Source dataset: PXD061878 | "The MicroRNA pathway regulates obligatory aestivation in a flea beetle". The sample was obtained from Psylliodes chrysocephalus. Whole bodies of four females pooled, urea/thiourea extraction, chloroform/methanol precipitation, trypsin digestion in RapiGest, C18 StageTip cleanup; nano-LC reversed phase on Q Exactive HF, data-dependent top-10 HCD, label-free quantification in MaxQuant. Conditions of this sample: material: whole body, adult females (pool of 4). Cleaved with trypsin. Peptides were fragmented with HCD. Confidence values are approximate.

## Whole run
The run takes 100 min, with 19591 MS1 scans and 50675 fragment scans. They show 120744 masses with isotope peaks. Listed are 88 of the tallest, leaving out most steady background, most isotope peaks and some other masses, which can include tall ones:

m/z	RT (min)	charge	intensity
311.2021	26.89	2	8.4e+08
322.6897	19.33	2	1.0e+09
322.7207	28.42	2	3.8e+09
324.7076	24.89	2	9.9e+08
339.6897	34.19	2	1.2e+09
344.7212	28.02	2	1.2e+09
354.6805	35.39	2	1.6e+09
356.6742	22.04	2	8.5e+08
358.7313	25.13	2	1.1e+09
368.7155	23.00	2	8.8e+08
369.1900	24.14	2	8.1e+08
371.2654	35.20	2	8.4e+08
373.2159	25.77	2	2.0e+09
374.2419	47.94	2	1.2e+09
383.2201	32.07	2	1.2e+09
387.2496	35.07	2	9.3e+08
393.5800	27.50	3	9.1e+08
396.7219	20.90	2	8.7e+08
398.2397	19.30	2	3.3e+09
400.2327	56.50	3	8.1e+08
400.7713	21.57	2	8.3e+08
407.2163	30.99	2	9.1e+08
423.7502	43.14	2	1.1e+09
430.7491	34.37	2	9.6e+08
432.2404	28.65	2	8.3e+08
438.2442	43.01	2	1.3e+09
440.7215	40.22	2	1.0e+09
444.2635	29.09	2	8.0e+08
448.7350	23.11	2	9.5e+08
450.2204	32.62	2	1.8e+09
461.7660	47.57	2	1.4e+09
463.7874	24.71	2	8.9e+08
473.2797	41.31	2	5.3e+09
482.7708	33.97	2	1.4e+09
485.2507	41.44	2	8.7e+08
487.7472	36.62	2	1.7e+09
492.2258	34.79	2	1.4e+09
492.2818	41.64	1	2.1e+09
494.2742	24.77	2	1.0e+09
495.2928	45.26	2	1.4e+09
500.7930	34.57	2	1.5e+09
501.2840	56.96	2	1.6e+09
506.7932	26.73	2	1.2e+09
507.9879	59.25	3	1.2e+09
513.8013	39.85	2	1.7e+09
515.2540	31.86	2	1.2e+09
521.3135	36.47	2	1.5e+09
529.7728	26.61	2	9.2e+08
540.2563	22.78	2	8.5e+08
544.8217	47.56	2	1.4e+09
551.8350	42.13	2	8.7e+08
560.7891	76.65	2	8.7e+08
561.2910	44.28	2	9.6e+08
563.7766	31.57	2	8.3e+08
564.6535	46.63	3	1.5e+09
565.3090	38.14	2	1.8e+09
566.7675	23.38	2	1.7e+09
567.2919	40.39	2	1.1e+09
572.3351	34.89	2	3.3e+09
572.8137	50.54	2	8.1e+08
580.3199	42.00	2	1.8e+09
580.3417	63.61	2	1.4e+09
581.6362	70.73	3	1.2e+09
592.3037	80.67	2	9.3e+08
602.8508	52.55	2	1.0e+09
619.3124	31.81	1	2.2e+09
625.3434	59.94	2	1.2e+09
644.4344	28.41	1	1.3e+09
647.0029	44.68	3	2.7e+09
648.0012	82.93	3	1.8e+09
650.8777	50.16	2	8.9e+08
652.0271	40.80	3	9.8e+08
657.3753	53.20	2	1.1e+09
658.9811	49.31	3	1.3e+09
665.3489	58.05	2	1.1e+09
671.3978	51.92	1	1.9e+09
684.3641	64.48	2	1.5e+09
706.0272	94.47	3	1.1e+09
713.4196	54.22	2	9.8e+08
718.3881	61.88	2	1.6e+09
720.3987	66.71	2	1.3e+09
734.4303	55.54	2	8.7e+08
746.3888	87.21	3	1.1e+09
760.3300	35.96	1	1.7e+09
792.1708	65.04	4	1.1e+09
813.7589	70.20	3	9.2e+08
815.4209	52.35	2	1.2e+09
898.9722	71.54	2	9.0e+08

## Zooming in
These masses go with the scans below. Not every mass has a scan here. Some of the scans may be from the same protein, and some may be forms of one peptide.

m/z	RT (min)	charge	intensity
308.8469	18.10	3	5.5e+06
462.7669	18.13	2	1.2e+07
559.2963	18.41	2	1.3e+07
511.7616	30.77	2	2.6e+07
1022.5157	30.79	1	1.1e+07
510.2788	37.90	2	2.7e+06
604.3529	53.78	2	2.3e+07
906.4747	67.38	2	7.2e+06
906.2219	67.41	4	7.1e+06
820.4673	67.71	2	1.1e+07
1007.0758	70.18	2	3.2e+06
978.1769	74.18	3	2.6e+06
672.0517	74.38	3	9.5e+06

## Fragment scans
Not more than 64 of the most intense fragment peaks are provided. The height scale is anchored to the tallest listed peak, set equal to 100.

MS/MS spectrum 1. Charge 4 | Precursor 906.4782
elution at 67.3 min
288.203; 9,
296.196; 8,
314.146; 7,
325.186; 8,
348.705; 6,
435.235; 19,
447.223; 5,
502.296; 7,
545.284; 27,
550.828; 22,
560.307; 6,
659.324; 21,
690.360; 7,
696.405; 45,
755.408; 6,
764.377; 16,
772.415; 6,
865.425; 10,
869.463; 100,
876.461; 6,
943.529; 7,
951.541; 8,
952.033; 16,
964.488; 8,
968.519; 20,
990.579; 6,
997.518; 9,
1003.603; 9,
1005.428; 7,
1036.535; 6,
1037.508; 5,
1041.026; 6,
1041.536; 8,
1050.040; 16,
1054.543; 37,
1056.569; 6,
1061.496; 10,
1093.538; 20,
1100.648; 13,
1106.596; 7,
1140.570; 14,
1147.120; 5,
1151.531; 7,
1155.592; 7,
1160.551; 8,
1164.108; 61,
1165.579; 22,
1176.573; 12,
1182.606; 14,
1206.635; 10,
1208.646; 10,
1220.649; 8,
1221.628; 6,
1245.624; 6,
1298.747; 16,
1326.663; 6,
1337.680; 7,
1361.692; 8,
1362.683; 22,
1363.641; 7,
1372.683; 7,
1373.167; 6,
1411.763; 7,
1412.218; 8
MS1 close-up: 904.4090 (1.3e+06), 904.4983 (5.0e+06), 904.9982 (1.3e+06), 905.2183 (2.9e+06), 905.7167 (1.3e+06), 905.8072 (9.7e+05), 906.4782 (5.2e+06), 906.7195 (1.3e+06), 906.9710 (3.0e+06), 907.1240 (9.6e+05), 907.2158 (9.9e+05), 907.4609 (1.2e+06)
First choice: VFNGSGKPIDKGPPILAEDYLDIQGQPINPWSR at M+1
Match probability: 0.90
Ions assigned:
mz,ion
314.15,int QGQ
325.19,int PIN
435.24,y7++
545.28,y4
659.32,y5
690.36,b7
772.42,y6
869.46,y7
968.52,b19++
997.52,y8
1036.54,y9-H2O
1037.51,y9-NH3
1041.03,b20-H2O++
1041.54,b20-NH3++
1050.04,b20++
1054.54,y9
1106.60,b21++
1155.59,b22-NH3++
1164.11,b22++
1165.58,y10-NH3
1182.61,y10
1220.65,b23++
1361.69,y24++

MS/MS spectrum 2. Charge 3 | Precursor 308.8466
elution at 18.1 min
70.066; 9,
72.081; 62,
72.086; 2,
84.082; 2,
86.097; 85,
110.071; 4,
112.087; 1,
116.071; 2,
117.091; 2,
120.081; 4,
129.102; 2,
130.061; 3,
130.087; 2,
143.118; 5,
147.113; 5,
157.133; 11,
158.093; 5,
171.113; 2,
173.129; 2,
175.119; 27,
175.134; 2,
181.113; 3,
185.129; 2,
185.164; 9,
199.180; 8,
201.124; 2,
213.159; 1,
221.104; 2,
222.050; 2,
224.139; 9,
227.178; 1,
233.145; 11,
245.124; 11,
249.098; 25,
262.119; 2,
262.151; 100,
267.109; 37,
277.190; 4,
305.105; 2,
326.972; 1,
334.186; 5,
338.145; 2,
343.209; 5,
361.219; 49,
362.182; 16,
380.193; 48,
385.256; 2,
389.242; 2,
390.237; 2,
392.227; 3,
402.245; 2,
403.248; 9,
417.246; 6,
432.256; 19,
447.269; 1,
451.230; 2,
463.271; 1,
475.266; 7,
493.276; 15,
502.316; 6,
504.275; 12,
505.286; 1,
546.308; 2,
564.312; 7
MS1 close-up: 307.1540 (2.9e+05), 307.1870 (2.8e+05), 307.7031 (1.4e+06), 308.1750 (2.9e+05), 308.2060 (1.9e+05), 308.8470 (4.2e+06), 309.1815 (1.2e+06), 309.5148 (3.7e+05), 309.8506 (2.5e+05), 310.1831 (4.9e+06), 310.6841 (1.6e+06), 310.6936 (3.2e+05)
First choice: EHILAVSR
Match probability: 0.99
Ions assigned:
mz,ion
72.08,Imm-V
86.10,Imm-L/I
110.07,Imm-H
112.09,Imm-R-NH3
143.12,int AV-CO
157.13,int LA-CO
158.09,y1-NH3
171.11,int AV
175.12,y1
181.11,y3++
185.13,int LA
245.12,y2-NH3
249.10,b2-H2O
262.15,y2
267.11,b2
343.21,y3-H2O
361.22,y3
362.18,b3-H2O
380.19,b3
389.24,y7-H2O++
432.26,y4
475.27,b4-H2O
493.28,b4
546.31,b5-H2O
564.31,b5

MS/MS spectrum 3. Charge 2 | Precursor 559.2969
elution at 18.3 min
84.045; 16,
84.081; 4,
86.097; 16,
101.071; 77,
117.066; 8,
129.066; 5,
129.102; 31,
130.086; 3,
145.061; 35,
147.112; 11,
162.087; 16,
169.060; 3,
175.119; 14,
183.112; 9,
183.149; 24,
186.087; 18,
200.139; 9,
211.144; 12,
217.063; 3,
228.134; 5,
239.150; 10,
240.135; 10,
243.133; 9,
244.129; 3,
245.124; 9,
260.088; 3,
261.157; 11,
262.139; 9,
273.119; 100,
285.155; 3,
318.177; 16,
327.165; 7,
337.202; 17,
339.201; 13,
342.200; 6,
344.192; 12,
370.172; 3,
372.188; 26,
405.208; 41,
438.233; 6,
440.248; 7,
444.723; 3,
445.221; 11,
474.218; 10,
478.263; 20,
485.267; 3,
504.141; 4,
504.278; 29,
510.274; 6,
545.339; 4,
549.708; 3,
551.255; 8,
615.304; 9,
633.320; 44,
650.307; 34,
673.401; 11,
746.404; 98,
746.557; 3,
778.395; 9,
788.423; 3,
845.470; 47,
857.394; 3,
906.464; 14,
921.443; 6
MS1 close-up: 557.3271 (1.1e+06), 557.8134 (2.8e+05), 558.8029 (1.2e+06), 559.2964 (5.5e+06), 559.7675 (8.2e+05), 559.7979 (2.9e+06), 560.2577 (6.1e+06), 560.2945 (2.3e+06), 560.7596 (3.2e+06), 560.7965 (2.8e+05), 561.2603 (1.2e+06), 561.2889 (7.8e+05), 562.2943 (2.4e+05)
First choice: SGQVLEVSGNK
Match probability: 0.99
Ions assigned:
mz,ion
84.05,Imm-E-H2O
84.08,Imm-K-NH3
86.10,Imm-L/I
101.07,Imm-Q
117.07,a2
129.10,y1-H2O
130.09,y1-NH3
145.06,b2
147.11,y1
186.09,int GQ
200.14,int QV-CO
228.13,int QV
243.13,int LE
244.13,y2-NH3
245.12,a3
261.16,y2
273.12,b3
285.16,int GQV
318.18,y3
342.20,int VLE
344.19,a4
372.19,b4
405.21,y4
478.26,y9-H2O++
485.27,b5
504.28,y5
615.30,y6-H2O
633.32,y6
746.40,y7
845.47,y8

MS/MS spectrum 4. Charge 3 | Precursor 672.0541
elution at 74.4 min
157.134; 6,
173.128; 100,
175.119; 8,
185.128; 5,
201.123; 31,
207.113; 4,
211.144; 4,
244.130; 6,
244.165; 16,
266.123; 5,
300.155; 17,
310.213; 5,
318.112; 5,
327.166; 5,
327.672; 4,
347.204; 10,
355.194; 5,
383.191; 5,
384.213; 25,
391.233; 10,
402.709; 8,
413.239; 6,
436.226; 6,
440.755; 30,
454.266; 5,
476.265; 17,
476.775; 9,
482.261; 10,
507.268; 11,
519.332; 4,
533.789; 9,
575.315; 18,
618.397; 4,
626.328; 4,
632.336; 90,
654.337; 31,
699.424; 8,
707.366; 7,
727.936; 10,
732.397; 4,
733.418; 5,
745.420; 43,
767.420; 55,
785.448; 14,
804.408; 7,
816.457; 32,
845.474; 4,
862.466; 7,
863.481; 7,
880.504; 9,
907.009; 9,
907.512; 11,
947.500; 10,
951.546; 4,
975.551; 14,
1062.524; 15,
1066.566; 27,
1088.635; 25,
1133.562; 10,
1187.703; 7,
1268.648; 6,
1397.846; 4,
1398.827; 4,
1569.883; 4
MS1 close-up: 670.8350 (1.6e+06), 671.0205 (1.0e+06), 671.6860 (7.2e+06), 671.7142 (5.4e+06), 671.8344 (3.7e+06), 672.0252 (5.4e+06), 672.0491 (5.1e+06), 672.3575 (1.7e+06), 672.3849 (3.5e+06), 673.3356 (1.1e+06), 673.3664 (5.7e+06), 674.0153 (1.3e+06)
First choice: TVSGVN(+0.98)GPLVILEDVKFPK at M+1
Match probability: 0.90
Ions assigned:
mz,ion
173.13,a2
201.12,b2
244.13,int VSG
244.17,y2
310.21,int PLV
327.17,b4-H2O
383.19,int N(+0.98)GPL
391.23,y3
519.33,y4
618.40,y5
699.42,y12++
727.94,y13++
733.42,y6
785.45,y14++
862.47,y7
907.01,y17++
907.51,y17++ iso1
975.55,y8
1088.64,y9
1187.70,y10
1397.85,y12
1569.88,y14

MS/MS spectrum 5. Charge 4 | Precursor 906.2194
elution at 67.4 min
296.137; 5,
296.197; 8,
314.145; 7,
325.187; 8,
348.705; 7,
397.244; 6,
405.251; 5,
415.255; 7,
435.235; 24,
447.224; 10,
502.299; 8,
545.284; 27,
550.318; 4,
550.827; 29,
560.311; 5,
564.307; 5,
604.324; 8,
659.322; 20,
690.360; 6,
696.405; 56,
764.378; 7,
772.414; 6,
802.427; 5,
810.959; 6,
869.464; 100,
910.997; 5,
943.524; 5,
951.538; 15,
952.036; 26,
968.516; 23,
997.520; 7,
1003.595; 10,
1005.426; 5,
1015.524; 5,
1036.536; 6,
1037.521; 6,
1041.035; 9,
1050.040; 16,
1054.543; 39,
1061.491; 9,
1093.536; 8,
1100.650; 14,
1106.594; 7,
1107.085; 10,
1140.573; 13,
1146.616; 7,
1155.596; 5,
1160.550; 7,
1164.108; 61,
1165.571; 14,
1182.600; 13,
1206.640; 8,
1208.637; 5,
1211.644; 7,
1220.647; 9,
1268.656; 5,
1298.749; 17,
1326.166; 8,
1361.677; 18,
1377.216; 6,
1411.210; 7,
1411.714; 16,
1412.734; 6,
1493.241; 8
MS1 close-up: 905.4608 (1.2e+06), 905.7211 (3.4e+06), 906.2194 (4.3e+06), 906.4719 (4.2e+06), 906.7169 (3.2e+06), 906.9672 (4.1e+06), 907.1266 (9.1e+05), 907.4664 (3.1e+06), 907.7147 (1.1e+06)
First choice: VFNGSGKPIDKGPPILAEDYLDIQGQPINPWSR
Match probability: 0.99
Ions assigned:
mz,ion
314.15,int QGQ
325.19,int PIN
435.24,y7++
545.28,y4
659.32,y5
690.36,b7
772.41,y6
810.96,b16++
869.46,y7
911.00,b18++
968.52,b19++
997.52,y8
1015.52,b10
1036.54,y9-H2O
1037.52,y9-NH3
1041.04,b20-H2O++
1050.04,b20++
1054.54,y9
1106.59,b21++
1155.60,b22-NH3++
1164.11,b22++
1165.57,y10-NH3
1182.60,y10
1211.64,y21++
1220.65,b23++
1361.68,y24++
1377.22,b26++

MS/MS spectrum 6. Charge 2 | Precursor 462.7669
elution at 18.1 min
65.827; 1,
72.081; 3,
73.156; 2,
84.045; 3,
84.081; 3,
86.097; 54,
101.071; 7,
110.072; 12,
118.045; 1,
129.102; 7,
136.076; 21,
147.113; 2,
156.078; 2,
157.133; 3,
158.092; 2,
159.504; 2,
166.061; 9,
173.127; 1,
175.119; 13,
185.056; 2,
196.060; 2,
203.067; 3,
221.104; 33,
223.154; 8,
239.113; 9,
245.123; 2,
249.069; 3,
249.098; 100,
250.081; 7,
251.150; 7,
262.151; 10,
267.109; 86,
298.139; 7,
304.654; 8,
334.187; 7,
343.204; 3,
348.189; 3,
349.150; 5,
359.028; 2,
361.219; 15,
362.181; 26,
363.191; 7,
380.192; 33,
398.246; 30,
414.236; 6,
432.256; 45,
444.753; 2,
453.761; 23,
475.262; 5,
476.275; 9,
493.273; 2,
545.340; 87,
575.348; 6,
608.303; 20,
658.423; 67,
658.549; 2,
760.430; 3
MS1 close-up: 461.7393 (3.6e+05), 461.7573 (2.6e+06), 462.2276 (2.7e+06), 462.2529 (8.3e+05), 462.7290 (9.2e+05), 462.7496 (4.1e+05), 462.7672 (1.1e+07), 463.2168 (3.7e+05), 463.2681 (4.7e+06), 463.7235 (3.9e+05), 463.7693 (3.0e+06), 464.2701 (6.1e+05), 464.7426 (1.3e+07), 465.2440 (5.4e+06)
The same neutral mass as scan 2, in a different charge state and at about the same time. The peaks in common include that scan's b2, b3, b4, y1, y2, y3 and y4.
First choice: EHILAVSR
Match probability: 0.99
Ions assigned:
mz,ion
72.08,Imm-V
84.05,Imm-E-H2O
86.10,Imm-L/I
110.07,Imm-H
158.09,y1-NH3
175.12,y1
223.15,int HI-CO
239.11,a2
245.12,y2-NH3
249.10,b2-H2O
251.15,int HI
262.15,y2
267.11,b2
343.20,y3-H2O
361.22,y3
362.18,b3-H2O
380.19,b3
398.25,y7++
432.26,y4
453.76,prec-H2O++
475.26,b4-H2O
493.27,b4
545.34,y5
658.42,y6

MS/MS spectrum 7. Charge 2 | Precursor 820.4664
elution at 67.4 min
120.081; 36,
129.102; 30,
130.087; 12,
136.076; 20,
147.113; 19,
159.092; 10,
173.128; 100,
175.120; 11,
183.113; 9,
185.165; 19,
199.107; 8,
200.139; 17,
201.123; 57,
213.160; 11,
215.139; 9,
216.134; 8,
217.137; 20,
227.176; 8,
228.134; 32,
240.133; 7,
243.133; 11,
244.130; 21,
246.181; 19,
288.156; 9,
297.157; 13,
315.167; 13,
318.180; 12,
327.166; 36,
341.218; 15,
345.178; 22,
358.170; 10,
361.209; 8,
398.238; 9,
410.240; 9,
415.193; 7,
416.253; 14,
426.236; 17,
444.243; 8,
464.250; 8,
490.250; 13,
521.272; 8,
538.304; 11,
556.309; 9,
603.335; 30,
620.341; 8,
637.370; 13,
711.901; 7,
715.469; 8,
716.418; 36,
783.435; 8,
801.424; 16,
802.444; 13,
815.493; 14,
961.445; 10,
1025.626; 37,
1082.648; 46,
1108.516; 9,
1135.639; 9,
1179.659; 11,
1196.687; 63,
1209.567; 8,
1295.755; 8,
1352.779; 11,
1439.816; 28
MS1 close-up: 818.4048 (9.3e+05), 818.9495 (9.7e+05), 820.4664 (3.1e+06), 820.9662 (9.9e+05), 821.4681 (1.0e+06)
First choice: TVSGVNGPLVILEDVK
Match probability: 0.99
Ions assigned:
mz,ion
129.10,y1-H2O
130.09,y1-NH3
147.11,y1
173.13,a2
183.11,b2-H2O
185.17,int LV-CO
201.12,b2
213.16,int LV
215.14,int LE-CO
227.18,int IL
243.13,int LE
244.13,int VSG
246.18,y2
288.16,b3
327.17,b4-H2O
345.18,b4
358.17,int SGVN
361.21,y3
416.25,a5
426.24,b5-H2O
444.24,b5
490.25,y4
603.34,y5
711.90,y14-NH3++
716.42,y6
815.49,y7
1025.63,y9
1082.65,y10
1179.66,y11-NH3
1196.69,y11
1295.76,y12
1352.78,y13
1439.82,y14

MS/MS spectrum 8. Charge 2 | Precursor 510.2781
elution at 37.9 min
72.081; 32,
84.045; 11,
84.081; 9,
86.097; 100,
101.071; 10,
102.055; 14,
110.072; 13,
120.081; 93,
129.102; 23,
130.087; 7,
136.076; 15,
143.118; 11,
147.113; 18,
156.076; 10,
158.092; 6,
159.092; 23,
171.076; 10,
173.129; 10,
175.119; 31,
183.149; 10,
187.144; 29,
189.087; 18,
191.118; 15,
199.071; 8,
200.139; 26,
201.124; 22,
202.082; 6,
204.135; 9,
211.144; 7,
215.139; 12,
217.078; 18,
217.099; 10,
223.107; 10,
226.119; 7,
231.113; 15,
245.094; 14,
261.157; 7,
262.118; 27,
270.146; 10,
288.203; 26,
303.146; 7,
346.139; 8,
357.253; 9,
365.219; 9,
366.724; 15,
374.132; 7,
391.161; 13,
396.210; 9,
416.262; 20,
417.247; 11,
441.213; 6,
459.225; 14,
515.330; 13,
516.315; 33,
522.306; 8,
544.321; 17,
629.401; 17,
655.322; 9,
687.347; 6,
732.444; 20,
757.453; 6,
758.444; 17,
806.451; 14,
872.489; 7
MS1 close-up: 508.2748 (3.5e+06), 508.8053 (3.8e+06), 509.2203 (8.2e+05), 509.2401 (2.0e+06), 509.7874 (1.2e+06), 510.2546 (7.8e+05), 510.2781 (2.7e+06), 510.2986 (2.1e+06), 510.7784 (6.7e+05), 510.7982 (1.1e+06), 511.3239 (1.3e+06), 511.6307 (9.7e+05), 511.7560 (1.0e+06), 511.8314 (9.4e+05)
First choice: FNEIVQ(+0.98)LR
Match probability: 0.95
Ions assigned:
mz,ion
72.08,Imm-V
84.05,Imm-E-H2O
86.10,Imm-L/I
102.06,Imm-E
120.08,Imm-F
158.09,y1-NH3
175.12,y1
245.09,b2-NH3
262.12,b2
288.20,y2
374.13,b3-NH3
391.16,b3
417.25,y3
516.32,y4
629.40,y5
758.44,y6
872.49,y7

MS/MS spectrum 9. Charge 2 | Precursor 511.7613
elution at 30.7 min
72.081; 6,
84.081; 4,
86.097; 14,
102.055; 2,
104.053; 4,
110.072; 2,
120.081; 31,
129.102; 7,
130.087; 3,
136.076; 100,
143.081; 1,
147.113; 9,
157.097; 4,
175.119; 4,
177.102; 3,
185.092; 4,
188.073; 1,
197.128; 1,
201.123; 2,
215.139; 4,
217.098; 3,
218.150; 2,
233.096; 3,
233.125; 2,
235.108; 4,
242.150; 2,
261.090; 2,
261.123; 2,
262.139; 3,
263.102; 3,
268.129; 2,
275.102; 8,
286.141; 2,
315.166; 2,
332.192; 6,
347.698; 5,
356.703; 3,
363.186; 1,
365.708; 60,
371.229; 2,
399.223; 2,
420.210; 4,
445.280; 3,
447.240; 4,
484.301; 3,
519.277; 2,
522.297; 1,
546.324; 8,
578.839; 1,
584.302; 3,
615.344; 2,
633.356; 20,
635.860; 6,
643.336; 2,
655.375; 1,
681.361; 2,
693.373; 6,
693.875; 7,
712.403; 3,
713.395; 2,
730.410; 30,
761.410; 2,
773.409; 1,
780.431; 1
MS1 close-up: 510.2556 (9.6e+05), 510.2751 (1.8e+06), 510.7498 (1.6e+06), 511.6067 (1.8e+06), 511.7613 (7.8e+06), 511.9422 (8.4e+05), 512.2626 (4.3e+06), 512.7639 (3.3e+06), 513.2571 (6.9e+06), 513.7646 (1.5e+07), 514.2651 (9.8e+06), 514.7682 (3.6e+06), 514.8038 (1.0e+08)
First choice: (+42.01)-SYPSTLNAK
Match probability: 0.99
Ions assigned:
mz,ion
84.08,Imm-K-NH3
86.10,Imm-L/I
102.06,a1
129.10,y1-H2O
130.09,y1-NH3
136.08,Imm-Y
147.11,y1
157.10,int PS-CO
185.09,int PS
197.13,int TL-H2O
201.12,y2-NH3
215.14,int TL
218.15,y2
261.12,int YP
268.13,int PST-H2O
275.10,b2-H2O
286.14,int PST
315.17,y3-NH3
332.19,y3
356.70,y7-H2O++
365.71,y7++
399.22,int PSTL
445.28,y4
447.24,y8++
546.32,y5
584.30,int PSTLNA
615.34,y6-H2O
633.36,y6
712.40,y7-H2O
730.41,y7

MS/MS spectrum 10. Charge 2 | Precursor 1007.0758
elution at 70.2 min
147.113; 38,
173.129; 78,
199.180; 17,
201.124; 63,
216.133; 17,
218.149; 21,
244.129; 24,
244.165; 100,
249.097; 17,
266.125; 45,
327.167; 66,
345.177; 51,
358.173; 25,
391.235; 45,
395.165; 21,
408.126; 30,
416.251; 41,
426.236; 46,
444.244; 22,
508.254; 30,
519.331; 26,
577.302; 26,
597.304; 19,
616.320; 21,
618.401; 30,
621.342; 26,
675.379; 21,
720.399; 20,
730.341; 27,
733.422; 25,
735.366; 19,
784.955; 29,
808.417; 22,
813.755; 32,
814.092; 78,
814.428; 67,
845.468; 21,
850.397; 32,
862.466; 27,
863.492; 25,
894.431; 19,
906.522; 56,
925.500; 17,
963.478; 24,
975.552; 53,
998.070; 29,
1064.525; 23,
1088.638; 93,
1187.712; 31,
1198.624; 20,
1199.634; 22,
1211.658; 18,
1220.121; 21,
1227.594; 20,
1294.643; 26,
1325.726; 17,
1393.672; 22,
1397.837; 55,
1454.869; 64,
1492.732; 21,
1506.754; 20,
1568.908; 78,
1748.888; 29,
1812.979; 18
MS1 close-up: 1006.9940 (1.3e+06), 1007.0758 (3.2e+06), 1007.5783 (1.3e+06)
First choice: TVSGVNGPLVILEDVKFPK at M+1
Match probability: 0.99
Ions assigned:
mz,ion
147.11,y1
173.13,a2
201.12,b2
244.13,int VSG
244.17,y2
327.17,b4-H2O
345.18,b4
358.17,int SGVN
391.24,y3
416.25,a5
426.24,b5-H2O
444.24,b5
519.33,y4
597.30,b7-H2O
618.40,y5
733.42,y6
784.96,y14++
808.42,b9-NH3
862.47,y7
906.52,y17++
975.55,y8
998.07,prec-NH3++
1088.64,y9
1187.71,y10
1397.84,y12
1454.87,y13
1568.91,y14

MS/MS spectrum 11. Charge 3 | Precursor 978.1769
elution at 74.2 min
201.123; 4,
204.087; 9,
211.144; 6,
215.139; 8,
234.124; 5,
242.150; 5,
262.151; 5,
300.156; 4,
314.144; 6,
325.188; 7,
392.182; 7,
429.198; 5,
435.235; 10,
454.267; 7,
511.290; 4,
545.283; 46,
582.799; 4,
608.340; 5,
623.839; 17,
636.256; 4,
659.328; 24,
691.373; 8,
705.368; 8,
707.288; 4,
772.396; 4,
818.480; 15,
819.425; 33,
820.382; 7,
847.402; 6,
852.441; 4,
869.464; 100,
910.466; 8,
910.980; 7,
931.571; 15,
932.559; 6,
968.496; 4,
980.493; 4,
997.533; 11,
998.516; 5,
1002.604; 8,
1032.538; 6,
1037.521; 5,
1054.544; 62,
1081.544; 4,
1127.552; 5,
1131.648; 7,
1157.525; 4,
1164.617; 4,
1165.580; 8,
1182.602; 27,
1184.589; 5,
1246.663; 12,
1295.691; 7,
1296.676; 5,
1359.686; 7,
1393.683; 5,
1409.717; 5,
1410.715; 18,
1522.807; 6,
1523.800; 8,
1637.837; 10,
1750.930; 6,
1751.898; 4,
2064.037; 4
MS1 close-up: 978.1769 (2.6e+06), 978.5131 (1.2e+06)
Compared with scan 5, the neutral mass is about 689.34 Da lighter. Recurring here: scan 5's y4, y5, y7, y7++, y8, y9 and y10. Shifted by that mass, divided by the ion's charge: scan 5's b19++ to 623.84 (b12++ here), b20++ to 705.37 (b13++ here), b22++ to 819.43 (b15++ here), b26++ to 1032.54 (b19++ here).
First choice: PIDKGPPILAEDYLDIQGQPINPWSR
Match probability: 0.99
Ions assigned:
mz,ion
211.14,b2
242.15,int IQ
262.15,y2
314.14,int QGQ
325.19,int PIN
392.18,int DYL
429.20,int LAED
435.24,y7++
454.27,b4
511.29,b5
545.28,y4
582.80,y10-H2O++
608.34,b6
623.84,b12++
659.33,y5
705.37,b13++
818.48,b8
819.43,b15++
852.44,y7-NH3
869.46,y7
931.57,b9
968.50,b18++
980.49,y8-NH3
997.53,y8
1002.60,b10
1032.54,b19++
1037.52,y9-NH3
1054.54,y9
1131.65,b11
1165.58,y10-NH3
1182.60,y10
1246.66,b12
1295.69,y11
1393.68,y12-NH3
1409.72,b13
1410.72,y12
1522.81,b14
1523.80,y13
1637.84,b15
1750.93,b16
2064.04,b19

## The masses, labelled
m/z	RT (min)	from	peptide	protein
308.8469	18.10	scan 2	EHILAVSR	Vacuolar proton pump subunit B (A0A9P0CH32)
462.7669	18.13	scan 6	EHILAVSR	Vacuolar proton pump subunit B (A0A9P0CH32)
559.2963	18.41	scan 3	SGQVLEVSGNK	Vacuolar proton pump subunit B (A0A9P0CH32)
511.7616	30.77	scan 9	(+42.01)-SYPSTLNAK	Vacuolar proton pump subunit B (A0A9P0CH32)
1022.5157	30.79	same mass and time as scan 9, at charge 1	(+42.01)-SYPSTLNAK	Vacuolar proton pump subunit B (A0A9P0CH32)
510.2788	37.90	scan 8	FNEIVQ(+0.98)LR	Vacuolar proton pump subunit B (A0A9P0CH32)
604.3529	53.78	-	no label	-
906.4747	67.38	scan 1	VFNGSGKPIDKGPPILAEDYLDIQGQPINPWSR at M+1	Vacuolar proton pump subunit B (A0A9P0CH32)
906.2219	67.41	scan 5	VFNGSGKPIDKGPPILAEDYLDIQGQPINPWSR	Vacuolar proton pump subunit B (A0A9P0CH32)
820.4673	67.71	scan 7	TVSGVNGPLVILEDVK	Vacuolar proton pump subunit B (A0A9P0CH32)
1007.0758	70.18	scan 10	TVSGVNGPLVILEDVKFPK at M+1	Vacuolar proton pump subunit B (A0A9P0CH32)
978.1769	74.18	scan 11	PIDKGPPILAEDYLDIQGQPINPWSR	Vacuolar proton pump subunit B (A0A9P0CH32)
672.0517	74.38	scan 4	TVSGVN(+0.98)GPLVILEDVKFPK at M+1	Vacuolar proton pump subunit B (A0A9P0CH32)

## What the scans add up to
- Scans 1, 2, 3, 4, 5, 6, 7, 8, 9, 10 and 11: 8 peptides of Vacuolar proton pump subunit B (PSYICH_LOCUS592, A0A9P0CH32). These scans cover residues 2-10, 15-22, 34-60, 68-78 and 116-148 of its 496 residues.